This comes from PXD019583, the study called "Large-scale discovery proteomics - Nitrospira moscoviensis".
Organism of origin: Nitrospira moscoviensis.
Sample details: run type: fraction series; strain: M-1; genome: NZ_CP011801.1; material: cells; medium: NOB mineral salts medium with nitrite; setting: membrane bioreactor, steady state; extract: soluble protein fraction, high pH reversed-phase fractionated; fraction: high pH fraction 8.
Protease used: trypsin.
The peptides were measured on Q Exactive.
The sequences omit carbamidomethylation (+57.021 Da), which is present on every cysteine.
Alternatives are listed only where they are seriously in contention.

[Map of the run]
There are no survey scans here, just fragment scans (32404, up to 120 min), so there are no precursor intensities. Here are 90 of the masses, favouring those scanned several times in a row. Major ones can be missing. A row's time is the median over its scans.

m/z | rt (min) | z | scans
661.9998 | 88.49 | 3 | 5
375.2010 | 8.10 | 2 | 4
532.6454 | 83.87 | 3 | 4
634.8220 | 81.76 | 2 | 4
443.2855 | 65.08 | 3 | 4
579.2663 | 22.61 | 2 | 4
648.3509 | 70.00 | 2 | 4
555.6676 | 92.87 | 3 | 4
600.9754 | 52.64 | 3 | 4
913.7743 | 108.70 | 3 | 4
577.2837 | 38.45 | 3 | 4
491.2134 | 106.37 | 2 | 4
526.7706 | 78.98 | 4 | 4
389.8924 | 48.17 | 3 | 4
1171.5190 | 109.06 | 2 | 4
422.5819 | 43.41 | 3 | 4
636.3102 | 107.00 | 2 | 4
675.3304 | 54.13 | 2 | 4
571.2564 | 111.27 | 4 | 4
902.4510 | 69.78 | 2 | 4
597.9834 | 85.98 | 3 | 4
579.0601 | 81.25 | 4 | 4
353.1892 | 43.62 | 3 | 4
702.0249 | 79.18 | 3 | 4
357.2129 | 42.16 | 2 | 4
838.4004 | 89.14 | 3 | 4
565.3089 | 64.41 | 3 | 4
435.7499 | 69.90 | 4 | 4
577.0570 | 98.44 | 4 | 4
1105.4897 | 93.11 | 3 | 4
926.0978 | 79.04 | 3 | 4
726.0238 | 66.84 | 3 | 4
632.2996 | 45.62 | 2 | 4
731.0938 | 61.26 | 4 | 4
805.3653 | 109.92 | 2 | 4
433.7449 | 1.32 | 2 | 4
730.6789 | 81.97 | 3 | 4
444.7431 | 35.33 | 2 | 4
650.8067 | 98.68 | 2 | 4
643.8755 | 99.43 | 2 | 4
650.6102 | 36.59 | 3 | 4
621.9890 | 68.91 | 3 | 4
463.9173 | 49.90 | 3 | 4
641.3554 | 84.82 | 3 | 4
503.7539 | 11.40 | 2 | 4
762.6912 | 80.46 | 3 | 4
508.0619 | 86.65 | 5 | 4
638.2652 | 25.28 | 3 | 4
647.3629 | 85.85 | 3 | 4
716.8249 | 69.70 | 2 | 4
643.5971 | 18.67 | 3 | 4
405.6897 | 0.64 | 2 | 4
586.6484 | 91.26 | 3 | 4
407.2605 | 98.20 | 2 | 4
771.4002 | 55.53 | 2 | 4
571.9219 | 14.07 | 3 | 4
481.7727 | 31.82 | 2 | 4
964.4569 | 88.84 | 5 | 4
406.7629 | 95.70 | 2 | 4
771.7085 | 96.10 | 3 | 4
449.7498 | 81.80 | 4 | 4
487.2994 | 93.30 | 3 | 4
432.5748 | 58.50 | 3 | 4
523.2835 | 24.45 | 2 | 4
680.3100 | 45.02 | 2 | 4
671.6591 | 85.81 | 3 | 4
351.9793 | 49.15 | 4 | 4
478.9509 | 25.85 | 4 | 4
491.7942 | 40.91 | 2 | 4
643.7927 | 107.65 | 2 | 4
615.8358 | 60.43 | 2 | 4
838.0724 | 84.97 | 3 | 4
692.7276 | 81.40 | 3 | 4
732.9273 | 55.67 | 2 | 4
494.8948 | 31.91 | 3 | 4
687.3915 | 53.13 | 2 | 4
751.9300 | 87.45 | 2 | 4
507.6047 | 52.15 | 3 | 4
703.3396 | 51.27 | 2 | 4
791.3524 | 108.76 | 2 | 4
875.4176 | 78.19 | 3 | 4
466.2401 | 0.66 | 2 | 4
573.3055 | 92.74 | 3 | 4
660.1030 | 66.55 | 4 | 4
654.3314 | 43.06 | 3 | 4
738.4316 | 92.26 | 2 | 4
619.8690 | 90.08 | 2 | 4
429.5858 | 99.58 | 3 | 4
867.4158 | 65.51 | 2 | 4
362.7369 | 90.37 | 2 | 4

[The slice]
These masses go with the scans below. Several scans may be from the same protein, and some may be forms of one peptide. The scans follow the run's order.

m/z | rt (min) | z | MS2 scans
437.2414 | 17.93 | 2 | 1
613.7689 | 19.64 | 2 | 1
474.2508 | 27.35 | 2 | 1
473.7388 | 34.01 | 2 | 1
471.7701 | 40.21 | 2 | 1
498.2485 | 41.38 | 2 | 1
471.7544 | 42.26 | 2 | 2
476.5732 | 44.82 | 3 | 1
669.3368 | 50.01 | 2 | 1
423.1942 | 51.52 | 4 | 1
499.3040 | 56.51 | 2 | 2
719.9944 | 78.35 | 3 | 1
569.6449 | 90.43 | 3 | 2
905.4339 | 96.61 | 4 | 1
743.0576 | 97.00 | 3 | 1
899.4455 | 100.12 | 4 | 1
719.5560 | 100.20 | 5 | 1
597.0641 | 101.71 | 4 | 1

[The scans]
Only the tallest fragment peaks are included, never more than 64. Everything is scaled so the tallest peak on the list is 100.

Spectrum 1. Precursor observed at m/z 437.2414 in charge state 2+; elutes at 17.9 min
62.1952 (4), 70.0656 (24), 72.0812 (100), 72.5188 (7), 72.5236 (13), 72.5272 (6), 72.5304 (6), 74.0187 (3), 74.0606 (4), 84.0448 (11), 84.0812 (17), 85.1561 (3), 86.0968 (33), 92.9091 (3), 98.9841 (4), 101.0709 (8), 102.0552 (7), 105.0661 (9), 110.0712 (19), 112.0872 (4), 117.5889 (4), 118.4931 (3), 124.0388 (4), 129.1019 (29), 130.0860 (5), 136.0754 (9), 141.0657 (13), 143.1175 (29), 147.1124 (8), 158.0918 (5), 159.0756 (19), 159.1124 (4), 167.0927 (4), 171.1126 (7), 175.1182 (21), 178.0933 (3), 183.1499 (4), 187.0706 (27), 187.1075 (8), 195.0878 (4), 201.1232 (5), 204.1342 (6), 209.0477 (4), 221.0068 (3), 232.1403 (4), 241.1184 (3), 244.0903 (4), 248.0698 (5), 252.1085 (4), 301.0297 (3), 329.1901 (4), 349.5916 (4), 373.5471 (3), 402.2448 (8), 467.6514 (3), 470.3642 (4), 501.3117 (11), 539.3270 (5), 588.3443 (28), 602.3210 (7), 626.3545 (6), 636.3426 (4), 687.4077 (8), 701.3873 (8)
Sequence: GEVSVQVR
Estimated confidence: 0.99
Alternatives: -
Interpreted peaks:
72.0812: imm. V
84.0448: imm. E-H2O
101.0709: imm. Q
102.0552: imm. E
112.0872: imm. R-NH3
158.0918: y1-NH3
159.0756: a2
175.1182: y1
187.0706: b2
402.2448: y3
501.3117: y4
588.3443: y5
687.4077: y6

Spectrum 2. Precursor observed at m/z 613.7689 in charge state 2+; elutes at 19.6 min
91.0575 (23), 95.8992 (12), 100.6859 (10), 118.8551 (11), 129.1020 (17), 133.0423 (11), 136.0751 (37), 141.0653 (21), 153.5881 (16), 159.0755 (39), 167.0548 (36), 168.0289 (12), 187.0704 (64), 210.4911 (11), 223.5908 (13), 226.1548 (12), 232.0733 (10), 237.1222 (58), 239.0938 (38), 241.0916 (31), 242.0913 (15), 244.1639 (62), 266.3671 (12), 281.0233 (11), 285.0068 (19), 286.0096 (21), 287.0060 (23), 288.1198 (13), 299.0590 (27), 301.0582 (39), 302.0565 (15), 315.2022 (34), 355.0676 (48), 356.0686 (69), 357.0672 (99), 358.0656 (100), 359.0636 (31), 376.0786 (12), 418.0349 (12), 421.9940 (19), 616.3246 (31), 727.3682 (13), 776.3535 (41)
Sequence: GETYCATEAPK
Estimated confidence: 0.99
Alternatives: -
Interpreted peaks:
129.1020: y1-H2O
133.0423: imm. C(cam)
136.0751: imm. Y
159.0755: a2
187.0704: b2
226.1548: y2-H2O
244.1639: y2
288.1198: b3
315.2022: y3
616.3246: y6
776.3535: y7

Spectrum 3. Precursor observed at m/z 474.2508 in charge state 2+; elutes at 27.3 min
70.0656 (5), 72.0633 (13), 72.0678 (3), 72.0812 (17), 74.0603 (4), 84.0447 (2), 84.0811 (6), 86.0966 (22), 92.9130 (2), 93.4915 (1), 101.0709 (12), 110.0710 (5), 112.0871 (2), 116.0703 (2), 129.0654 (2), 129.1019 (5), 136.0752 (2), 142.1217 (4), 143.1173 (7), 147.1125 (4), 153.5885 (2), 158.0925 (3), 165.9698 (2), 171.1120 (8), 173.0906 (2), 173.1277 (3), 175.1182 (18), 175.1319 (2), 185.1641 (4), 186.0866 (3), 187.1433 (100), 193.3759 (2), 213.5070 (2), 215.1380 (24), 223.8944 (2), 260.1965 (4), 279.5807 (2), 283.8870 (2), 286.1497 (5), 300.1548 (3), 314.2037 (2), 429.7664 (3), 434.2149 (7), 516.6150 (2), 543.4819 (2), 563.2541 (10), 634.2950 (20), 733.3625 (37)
Sequence: TIVAEMQR
Estimated confidence: 0.99
Alternatives: -
Interpreted peaks:
72.0812: imm. V
74.0603: a1
84.0447: imm. E-H2O
86.0966: imm. L/I
101.0709: imm. Q
112.0871: imm. R-NH3
143.1173: VA-CO internal
158.0925: y1-NH3
171.1120: VA internal
175.1182: y1
187.1433: a2
215.1380: b2
286.1497: y2-NH3
300.1548: VAE internal
314.2037: b3
434.2149: y3
563.2541: y4
634.2950: y5
733.3625: y6

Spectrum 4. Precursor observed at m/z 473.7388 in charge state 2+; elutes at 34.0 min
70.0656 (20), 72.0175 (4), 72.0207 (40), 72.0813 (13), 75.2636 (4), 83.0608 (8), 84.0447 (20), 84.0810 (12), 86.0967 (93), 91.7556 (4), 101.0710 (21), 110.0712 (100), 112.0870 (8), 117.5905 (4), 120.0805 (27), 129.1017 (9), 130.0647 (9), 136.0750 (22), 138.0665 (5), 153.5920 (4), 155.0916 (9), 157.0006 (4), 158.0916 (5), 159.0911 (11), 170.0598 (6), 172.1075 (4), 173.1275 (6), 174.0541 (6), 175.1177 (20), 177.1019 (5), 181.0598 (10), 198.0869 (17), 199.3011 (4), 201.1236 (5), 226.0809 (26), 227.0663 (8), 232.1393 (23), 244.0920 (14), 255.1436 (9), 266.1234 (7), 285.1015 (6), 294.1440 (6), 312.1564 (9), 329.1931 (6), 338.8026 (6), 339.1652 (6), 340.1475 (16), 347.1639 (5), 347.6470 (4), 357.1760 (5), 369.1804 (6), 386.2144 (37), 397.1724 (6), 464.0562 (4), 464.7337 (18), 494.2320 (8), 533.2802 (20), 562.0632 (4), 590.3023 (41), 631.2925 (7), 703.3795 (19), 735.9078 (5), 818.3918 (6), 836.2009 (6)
Sequence: QDLGFGGPR
Estimated confidence: 0.99
Alternatives: -
Interpreted peaks:
70.0656: imm. P
84.0447: imm. Q-NH3
86.0967: imm. L/I
101.0710: a1
112.0870: imm. R-NH3
120.0805: imm. F
158.0916: y1-NH3
175.1177: y1
226.0809: b2-H2O
227.0663: b2-NH3
244.0920: b2
255.1436: y2-NH3
329.1931: y3
339.1652: b3-H2O
340.1475: b3-NH3
357.1760: b3
386.2144: y4
397.1724: b4-NH3
464.7337: precursor-H2O²⁺
533.2802: y5
590.3023: y6
703.3795: y7

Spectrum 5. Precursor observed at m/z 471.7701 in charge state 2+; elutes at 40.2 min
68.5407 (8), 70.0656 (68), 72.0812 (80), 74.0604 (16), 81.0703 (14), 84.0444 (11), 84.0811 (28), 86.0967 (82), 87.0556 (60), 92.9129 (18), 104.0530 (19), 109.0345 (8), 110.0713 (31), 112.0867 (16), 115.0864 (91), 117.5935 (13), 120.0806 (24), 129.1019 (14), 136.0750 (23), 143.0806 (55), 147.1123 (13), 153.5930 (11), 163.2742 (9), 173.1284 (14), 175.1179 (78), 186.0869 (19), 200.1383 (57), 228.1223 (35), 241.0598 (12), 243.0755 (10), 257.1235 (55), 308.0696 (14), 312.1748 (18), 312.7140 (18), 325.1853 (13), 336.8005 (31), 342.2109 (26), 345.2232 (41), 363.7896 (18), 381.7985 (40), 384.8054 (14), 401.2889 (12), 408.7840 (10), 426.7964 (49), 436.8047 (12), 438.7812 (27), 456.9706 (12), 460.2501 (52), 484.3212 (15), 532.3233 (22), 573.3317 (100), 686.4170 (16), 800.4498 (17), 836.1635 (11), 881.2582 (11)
Sequence: AANILDVAR
Estimated confidence: 0.99
Alternatives: -
Interpreted peaks:
72.0812: imm. V
86.0967: imm. L/I
87.0556: imm. N
112.0867: imm. R-NH3
115.0864: a2
143.0806: b2
175.1179: y1
186.0869: AN internal
257.1235: b3
345.2232: y3
460.2501: y4
573.3317: y5
686.4170: y6

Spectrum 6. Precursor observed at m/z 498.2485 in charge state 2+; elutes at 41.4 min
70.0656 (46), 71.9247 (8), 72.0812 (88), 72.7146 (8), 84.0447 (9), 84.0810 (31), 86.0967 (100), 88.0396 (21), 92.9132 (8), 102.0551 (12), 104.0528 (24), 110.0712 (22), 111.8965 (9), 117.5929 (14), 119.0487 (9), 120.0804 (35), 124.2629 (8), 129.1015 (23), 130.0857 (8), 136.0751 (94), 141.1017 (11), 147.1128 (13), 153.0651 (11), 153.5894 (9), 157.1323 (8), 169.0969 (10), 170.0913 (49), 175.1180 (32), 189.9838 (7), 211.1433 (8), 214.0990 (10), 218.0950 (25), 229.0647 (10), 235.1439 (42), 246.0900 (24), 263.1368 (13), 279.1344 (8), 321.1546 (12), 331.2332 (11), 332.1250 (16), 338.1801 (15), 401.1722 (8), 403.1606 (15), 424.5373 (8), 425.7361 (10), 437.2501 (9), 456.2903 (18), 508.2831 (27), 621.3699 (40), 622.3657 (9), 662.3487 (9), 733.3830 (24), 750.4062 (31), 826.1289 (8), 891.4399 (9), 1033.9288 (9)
Sequence: NMELAVYR
Estimated confidence: 0.99
Alternatives: -
Interpreted peaks:
72.0812: imm. V
84.0447: imm. E-H2O
86.0967: imm. L/I
102.0551: imm. E
104.0528: imm. M
136.0751: imm. Y
175.1180: y1
218.0950: a2
229.0647: b2-NH3
235.1439: VY-CO internal
246.0900: b2
263.1368: VY internal
321.1546: y2-NH3
338.1801: y2
437.2501: y3
508.2831: y4
621.3699: y5
733.3830: y6-NH3
750.4062: y6

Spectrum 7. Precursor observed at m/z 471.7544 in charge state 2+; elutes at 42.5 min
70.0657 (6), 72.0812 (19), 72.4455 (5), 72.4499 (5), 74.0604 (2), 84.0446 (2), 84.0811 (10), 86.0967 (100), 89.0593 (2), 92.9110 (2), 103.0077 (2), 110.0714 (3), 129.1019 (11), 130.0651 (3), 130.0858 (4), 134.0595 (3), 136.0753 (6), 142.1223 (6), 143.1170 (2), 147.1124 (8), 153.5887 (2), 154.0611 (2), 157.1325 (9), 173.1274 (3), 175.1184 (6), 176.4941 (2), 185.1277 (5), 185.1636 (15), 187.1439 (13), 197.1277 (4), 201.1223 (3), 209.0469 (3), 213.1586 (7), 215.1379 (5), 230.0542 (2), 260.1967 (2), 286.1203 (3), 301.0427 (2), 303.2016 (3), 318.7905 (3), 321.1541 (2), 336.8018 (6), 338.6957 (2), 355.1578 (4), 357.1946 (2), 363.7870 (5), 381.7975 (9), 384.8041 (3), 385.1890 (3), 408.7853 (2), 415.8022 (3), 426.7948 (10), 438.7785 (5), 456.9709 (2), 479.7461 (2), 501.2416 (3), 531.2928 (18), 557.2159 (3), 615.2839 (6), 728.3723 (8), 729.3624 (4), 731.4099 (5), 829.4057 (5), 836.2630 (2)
Sequence: LTLNYYR
Estimated confidence: 0.99
Alternatives: -
Interpreted peaks:
74.0604: imm. T
86.0967: imm. L/I
136.0753: imm. Y
175.1184: y1
187.1439: a2
197.1277: b2-H2O
215.1379: b2
321.1541: y2-NH3
501.2416: y3
615.2839: y4
728.3723: y5
829.4057: y6

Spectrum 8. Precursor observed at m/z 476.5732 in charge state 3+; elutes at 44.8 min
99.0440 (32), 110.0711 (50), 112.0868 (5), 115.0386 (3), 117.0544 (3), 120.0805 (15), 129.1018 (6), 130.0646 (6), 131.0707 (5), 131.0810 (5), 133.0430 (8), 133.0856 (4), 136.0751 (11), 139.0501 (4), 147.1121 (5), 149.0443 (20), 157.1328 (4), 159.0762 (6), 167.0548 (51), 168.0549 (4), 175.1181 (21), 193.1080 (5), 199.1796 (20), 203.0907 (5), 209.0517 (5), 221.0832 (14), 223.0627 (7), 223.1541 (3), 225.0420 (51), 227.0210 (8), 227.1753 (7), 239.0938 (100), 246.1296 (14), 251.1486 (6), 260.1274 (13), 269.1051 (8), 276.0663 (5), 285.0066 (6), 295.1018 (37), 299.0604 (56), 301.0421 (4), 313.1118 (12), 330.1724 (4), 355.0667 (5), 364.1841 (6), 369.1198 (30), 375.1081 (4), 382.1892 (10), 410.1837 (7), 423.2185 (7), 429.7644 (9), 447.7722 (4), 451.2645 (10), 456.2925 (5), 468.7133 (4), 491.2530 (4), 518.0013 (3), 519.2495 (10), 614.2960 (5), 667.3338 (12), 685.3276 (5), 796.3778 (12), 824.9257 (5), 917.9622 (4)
Sequence: HMLHLETDLYR
Estimated confidence: 0.99
Alternatives: -
Interpreted peaks:
110.0711: imm. H
112.0868: imm. R-NH3
136.0751: imm. Y
175.1181: y1
260.1274: b4²⁺
269.1051: b2
382.1892: b3
451.2645: y3
491.2530: a4
519.2495: b4
667.3338: y5
796.3778: y6

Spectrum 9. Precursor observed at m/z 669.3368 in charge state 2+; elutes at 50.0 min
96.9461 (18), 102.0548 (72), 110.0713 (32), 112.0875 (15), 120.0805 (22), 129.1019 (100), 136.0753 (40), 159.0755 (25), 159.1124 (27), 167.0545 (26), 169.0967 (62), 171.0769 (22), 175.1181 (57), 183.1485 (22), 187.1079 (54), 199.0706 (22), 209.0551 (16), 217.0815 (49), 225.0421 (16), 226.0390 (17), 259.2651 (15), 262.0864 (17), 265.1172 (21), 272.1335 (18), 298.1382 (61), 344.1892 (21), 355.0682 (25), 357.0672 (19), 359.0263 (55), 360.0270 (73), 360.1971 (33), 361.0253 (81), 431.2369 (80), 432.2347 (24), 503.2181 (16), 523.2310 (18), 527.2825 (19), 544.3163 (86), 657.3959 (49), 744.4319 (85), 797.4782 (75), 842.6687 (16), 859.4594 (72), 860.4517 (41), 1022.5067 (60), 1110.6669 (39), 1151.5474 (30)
Sequence: VSEYDSLIAANR
Estimated confidence: 0.99
Alternatives: -
Interpreted peaks:
102.0548: imm. E
112.0875: imm. R-NH3
136.0753: imm. Y
159.1124: a2
169.0967: b2-H2O
175.1181: y1
187.1079: b2
199.0706: SE-H2O internal
217.0815: SE internal
272.1335: y2-NH3
298.1382: b3-H2O
360.1971: y3
431.2369: y4
527.2825: y5-NH3
544.3163: y5
657.3959: y6
744.4319: y7
859.4594: y8
1022.5067: y9
1151.5474: y10

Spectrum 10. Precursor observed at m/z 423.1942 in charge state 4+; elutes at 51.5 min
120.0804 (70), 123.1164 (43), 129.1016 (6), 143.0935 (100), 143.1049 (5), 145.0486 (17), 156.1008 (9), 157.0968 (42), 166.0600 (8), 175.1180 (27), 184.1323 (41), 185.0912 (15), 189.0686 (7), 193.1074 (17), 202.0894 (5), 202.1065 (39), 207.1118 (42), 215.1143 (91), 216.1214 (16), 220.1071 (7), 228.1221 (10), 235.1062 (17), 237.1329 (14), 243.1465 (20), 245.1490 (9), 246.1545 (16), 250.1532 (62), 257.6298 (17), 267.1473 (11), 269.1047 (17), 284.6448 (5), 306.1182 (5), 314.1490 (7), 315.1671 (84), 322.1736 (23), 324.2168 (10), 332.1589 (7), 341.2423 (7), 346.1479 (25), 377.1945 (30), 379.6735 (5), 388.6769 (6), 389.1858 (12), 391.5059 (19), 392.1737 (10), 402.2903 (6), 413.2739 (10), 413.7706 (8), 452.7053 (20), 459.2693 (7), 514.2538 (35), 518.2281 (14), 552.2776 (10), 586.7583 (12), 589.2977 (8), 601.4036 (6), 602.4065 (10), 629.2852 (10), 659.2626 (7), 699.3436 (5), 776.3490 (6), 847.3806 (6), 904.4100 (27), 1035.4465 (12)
Sequence: SPSFVHMGAFDHMAR
Estimated confidence: 0.99
Alternatives: -
Interpreted peaks:
120.0804: imm. F
157.0968: a2
175.1180: y1
185.0912: b2
246.1545: y2
257.6298: y4²⁺
314.1490: PSF-H2O internal
332.1589: PSF internal
377.1945: y3
379.6735: y6-H2O²⁺
388.6769: y6²⁺
391.5059: y10³⁺
452.7053: y8²⁺
514.2538: y4
518.2281: y9²⁺
586.7583: y10²⁺
629.2852: y5
776.3490: y6
847.3806: y7
904.4100: y8
1035.4465: y9

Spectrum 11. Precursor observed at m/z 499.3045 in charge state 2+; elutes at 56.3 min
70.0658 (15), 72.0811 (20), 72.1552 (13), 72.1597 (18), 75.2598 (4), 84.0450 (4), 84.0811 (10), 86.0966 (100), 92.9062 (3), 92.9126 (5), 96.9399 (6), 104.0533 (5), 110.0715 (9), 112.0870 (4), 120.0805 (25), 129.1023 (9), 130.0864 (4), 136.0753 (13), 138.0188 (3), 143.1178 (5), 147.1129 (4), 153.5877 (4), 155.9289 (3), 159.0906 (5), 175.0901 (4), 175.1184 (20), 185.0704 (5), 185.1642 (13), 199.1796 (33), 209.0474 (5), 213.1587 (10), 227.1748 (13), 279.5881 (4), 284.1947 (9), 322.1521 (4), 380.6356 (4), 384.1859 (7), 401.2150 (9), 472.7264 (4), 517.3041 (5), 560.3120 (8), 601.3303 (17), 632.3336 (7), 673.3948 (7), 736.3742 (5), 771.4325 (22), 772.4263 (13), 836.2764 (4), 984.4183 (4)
Sequence: LLGITVPER
Estimated confidence: 0.99
Alternatives: -
Interpreted peaks:
70.0658: imm. P
72.0811: imm. V
84.0450: imm. E-H2O
86.0966: imm. L/I
112.0870: imm. R-NH3
175.1184: y1
199.1796: a2
227.1748: b2
284.1947: b3
384.1859: y3-NH3
401.2150: y3
601.3303: y5
771.4325: y7

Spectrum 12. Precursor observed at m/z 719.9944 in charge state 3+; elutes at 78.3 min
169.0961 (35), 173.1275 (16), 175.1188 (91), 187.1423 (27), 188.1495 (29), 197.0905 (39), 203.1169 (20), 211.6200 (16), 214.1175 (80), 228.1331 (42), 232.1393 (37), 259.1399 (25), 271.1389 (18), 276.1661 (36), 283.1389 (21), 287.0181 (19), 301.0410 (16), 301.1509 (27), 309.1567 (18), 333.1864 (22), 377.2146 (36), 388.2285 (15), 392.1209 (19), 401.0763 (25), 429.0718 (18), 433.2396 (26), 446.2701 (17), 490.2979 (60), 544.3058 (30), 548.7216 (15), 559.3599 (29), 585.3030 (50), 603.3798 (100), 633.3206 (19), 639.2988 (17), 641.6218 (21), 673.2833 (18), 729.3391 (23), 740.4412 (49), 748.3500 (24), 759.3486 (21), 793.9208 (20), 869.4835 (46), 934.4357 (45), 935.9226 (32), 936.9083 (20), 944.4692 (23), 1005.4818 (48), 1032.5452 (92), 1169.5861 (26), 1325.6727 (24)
Sequence: none found

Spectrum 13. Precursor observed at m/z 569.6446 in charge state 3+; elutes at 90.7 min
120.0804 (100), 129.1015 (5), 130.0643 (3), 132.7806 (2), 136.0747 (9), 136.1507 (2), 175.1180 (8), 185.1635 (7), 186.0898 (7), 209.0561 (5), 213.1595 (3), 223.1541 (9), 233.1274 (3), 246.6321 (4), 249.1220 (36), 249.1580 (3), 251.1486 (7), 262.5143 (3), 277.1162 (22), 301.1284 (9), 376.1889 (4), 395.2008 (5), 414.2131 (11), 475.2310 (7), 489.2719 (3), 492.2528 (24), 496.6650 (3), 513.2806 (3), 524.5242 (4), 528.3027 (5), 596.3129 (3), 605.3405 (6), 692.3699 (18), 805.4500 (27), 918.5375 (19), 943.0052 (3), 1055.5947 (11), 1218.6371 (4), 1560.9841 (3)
Sequence: FEVIYHLLSLPYGR
Estimated confidence: 0.99
Alternatives: -
Interpreted peaks:
120.0804: imm. F
136.0747: imm. Y
175.1180: y1
185.1635: VI-CO internal
213.1595: VI internal
223.1541: HL-CO internal
246.6321: y4²⁺
249.1220: a2
251.1486: HL internal
277.1162: b2
301.1284: YH internal
376.1889: b3
395.2008: y3
414.2131: IYH internal
475.2310: y4-NH3
489.2719: b4
492.2528: y4
513.2806: VIYH internal
528.3027: y9²⁺
605.3405: y5
692.3699: y6
805.4500: y7
918.5375: y8
1055.5947: y9

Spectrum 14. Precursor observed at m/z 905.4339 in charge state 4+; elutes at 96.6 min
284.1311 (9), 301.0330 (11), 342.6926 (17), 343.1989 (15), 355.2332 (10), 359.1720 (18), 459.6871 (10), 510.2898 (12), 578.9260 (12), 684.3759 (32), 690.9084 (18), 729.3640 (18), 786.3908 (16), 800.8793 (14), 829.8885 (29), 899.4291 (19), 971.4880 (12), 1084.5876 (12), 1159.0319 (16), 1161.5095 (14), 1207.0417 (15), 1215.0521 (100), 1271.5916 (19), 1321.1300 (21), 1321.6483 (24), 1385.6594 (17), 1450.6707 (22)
Sequence: LAEGLAYMQVIPHTDRLDYVCAMANNYAYVR selected as M+1
Estimated confidence: 0.60
Alternatives: -
Interpreted peaks:
359.1720: MQV internal
899.4291: y7
1215.0521: y20²⁺
1271.5916: y21²⁺
1321.1300: y22²⁺
1450.6707: y24²⁺

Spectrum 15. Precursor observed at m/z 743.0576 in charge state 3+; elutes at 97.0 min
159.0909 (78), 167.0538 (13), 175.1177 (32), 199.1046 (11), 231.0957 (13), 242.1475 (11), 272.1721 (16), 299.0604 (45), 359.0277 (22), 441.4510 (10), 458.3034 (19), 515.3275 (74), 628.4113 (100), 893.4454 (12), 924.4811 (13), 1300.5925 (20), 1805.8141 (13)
Sequence: ESSNQAKPTELDWIIGLAVR
Estimated confidence: 0.90
Alternatives: -
Interpreted peaks:
159.0909: imm. W
175.1177: y1
199.1046: PT internal
231.0957: TE internal
242.1475: GLA internal
458.3034: y4
515.3275: y5
628.4113: y6
1300.5925: b12

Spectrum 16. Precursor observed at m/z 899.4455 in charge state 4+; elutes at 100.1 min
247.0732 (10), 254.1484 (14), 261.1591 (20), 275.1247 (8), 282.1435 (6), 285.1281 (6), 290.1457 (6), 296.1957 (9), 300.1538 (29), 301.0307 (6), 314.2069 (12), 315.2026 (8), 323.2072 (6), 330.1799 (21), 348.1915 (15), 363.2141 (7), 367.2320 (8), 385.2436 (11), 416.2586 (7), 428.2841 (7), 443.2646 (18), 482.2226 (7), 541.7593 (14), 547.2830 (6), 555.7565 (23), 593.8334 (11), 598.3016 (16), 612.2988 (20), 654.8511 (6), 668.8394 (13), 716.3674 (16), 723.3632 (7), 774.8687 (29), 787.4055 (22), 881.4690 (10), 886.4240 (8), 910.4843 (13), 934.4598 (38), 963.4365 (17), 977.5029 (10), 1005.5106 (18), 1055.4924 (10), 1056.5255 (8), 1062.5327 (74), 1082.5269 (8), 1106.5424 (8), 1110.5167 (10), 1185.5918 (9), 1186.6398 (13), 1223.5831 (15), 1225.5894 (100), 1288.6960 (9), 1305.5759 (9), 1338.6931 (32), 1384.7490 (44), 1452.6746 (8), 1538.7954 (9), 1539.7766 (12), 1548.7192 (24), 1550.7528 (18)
Sequence: DMESLIHHFIIFTQGFKPPKGETYCATEAPK selected as M+2
Estimated confidence: 0.60
Alternatives: -
Interpreted peaks:
247.0732: b2
296.1957: SLI-H2O internal
300.1538: y6-NH3²⁺
314.2069: SLI internal
315.2026: y3
323.2072: KPP internal
482.2226: b8²⁺
555.7565: b9²⁺
612.2988: b10²⁺
668.8394: b11²⁺
774.8687: y14²⁺
963.4365: b8
1062.5327: b18-H2O²⁺
1110.5167: b9
1185.5918: y21²⁺
1223.5831: b10
1548.7192: y14

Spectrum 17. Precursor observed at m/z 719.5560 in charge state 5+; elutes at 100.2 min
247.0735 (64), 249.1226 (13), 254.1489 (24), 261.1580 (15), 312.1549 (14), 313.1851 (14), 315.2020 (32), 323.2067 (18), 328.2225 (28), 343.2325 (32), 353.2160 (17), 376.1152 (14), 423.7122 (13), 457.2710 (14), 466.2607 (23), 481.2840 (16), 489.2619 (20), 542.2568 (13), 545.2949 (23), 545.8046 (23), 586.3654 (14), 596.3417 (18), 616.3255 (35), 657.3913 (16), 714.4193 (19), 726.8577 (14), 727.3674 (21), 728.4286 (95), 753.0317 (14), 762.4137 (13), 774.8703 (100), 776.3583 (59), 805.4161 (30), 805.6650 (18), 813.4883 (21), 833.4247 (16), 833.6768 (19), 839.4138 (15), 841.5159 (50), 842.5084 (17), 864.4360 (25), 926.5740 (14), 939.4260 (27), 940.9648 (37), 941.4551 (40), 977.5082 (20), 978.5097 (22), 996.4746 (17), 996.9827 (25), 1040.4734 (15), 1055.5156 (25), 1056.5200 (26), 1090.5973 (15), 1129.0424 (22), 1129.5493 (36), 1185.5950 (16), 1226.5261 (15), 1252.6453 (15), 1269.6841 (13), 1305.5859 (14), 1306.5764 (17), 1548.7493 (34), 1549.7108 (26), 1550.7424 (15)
Sequence: DMESLIHHFIIFTQGFKPPKGETYCATEAPK selected as M+1
Estimated confidence: 0.90
Alternatives: -
Interpreted peaks:
247.0735: b2
315.2020: y3
323.2067: KPP internal
376.1152: b3
545.2949: y5
616.3255: y6
753.0317: y20³⁺
774.8703: y14²⁺
776.3583: y7
939.4260: y8
940.9648: y17²⁺
996.4746: y18-NH3²⁺
996.9827: y18-NH3²⁺ iso1
1040.4734: y9
1055.5156: y19²⁺
1129.0424: y20²⁺
1129.5493: y20²⁺ iso1
1185.5950: y21²⁺
1226.5261: y11
1548.7493: y14

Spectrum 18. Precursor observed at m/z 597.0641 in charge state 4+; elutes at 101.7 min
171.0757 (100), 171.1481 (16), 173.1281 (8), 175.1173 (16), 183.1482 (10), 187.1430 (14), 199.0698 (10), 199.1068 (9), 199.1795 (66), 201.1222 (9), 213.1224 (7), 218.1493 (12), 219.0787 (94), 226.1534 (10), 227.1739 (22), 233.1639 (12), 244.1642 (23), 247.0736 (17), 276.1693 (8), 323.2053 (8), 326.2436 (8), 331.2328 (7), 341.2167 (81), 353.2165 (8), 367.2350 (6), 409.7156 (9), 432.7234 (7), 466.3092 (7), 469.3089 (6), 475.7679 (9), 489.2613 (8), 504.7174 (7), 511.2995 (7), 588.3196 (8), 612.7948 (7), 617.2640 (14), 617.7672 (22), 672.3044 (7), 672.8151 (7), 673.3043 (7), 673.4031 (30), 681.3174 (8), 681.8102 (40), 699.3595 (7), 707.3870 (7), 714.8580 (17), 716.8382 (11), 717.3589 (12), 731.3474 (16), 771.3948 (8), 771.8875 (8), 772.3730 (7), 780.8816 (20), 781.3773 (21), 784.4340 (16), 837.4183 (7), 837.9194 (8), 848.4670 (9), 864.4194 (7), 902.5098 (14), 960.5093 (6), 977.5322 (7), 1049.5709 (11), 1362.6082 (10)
Sequence: DMESLIHHFIIFTQGFKPPK
Estimated confidence: 0.90
Alternatives: -
Interpreted peaks:
219.0787: a2
226.1534: y2-H2O
244.1642: y2
247.0736: b2
323.2053: y3-H2O
341.2167: y3
469.3089: y4
511.2995: HFII internal
673.4031: y6
784.4340: y7-NH3
902.5098: y8
1049.5709: y9

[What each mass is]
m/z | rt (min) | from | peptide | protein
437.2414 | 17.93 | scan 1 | GEVSVQVR | nuoCD
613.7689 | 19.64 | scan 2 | GETYCATEAPK | nuoCD
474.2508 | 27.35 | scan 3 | TIVAEMQR | nuoCD
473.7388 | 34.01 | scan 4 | QDLGFGGPR | Outer membrane protein (A0A0K2GDC3)
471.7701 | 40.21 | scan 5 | AANILDVAR | nuoCD
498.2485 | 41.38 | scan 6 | NMELAVYR | Outer membrane protein (A0A0K2GDC3)
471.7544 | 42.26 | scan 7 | LTLNYYR | nuoCD
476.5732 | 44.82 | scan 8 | HMLHLETDLYR | Outer membrane protein (A0A0K2GDC3)
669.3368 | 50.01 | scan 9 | VSEYDSLIAANR | nuoCD
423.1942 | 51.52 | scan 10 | SPSFVHMGAFDHMAR | nuoCD
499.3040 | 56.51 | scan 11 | LLGITVPER | nuoCD
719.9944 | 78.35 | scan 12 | no label | -
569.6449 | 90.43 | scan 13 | FEVIYHLLSLPYGR | nuoCD
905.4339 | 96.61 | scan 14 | LAEGLAYMQVIPHTDRLDYVCAMANNYAYVR selected as M+1 (uncertain) | nuoCD, if the peptide is right
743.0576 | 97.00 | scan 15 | ESSNQAKPTELDWIIGLAVR | Outer membrane protein (A0A0K2GDC3)
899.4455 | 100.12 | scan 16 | DMESLIHHFIIFTQGFKPPKGETYCATEAPK selected as M+2 (uncertain) | nuoCD, if the peptide is right
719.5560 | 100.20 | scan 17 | DMESLIHHFIIFTQGFKPPKGETYCATEAPK selected as M+1 | nuoCD
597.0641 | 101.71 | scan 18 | DMESLIHHFIIFTQGFKPPK | nuoCD

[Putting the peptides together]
- Scans 1, 2, 3, 5, 7, 9, 10, 11, 13, 17 and 18: 11 peptides of NADH-quinone oxidoreductase, subunits C and D (nuoCD, A0A0K2G8R0). These scans cover residues 26-42, 70-83, 278-286, 292-299, 342-348, 375-386, 494-524 and 546-560 of its 583 residues. Scans 14 and 16 may belong here too.
- Scans 4, 6, 8 and 15: 4 peptides of Outer membrane protein (NITMOv2_2533, A0A0K2GDC3). These scans cover residues 80-90, 231-250, 253-260 and 289-297 of its 304 residues.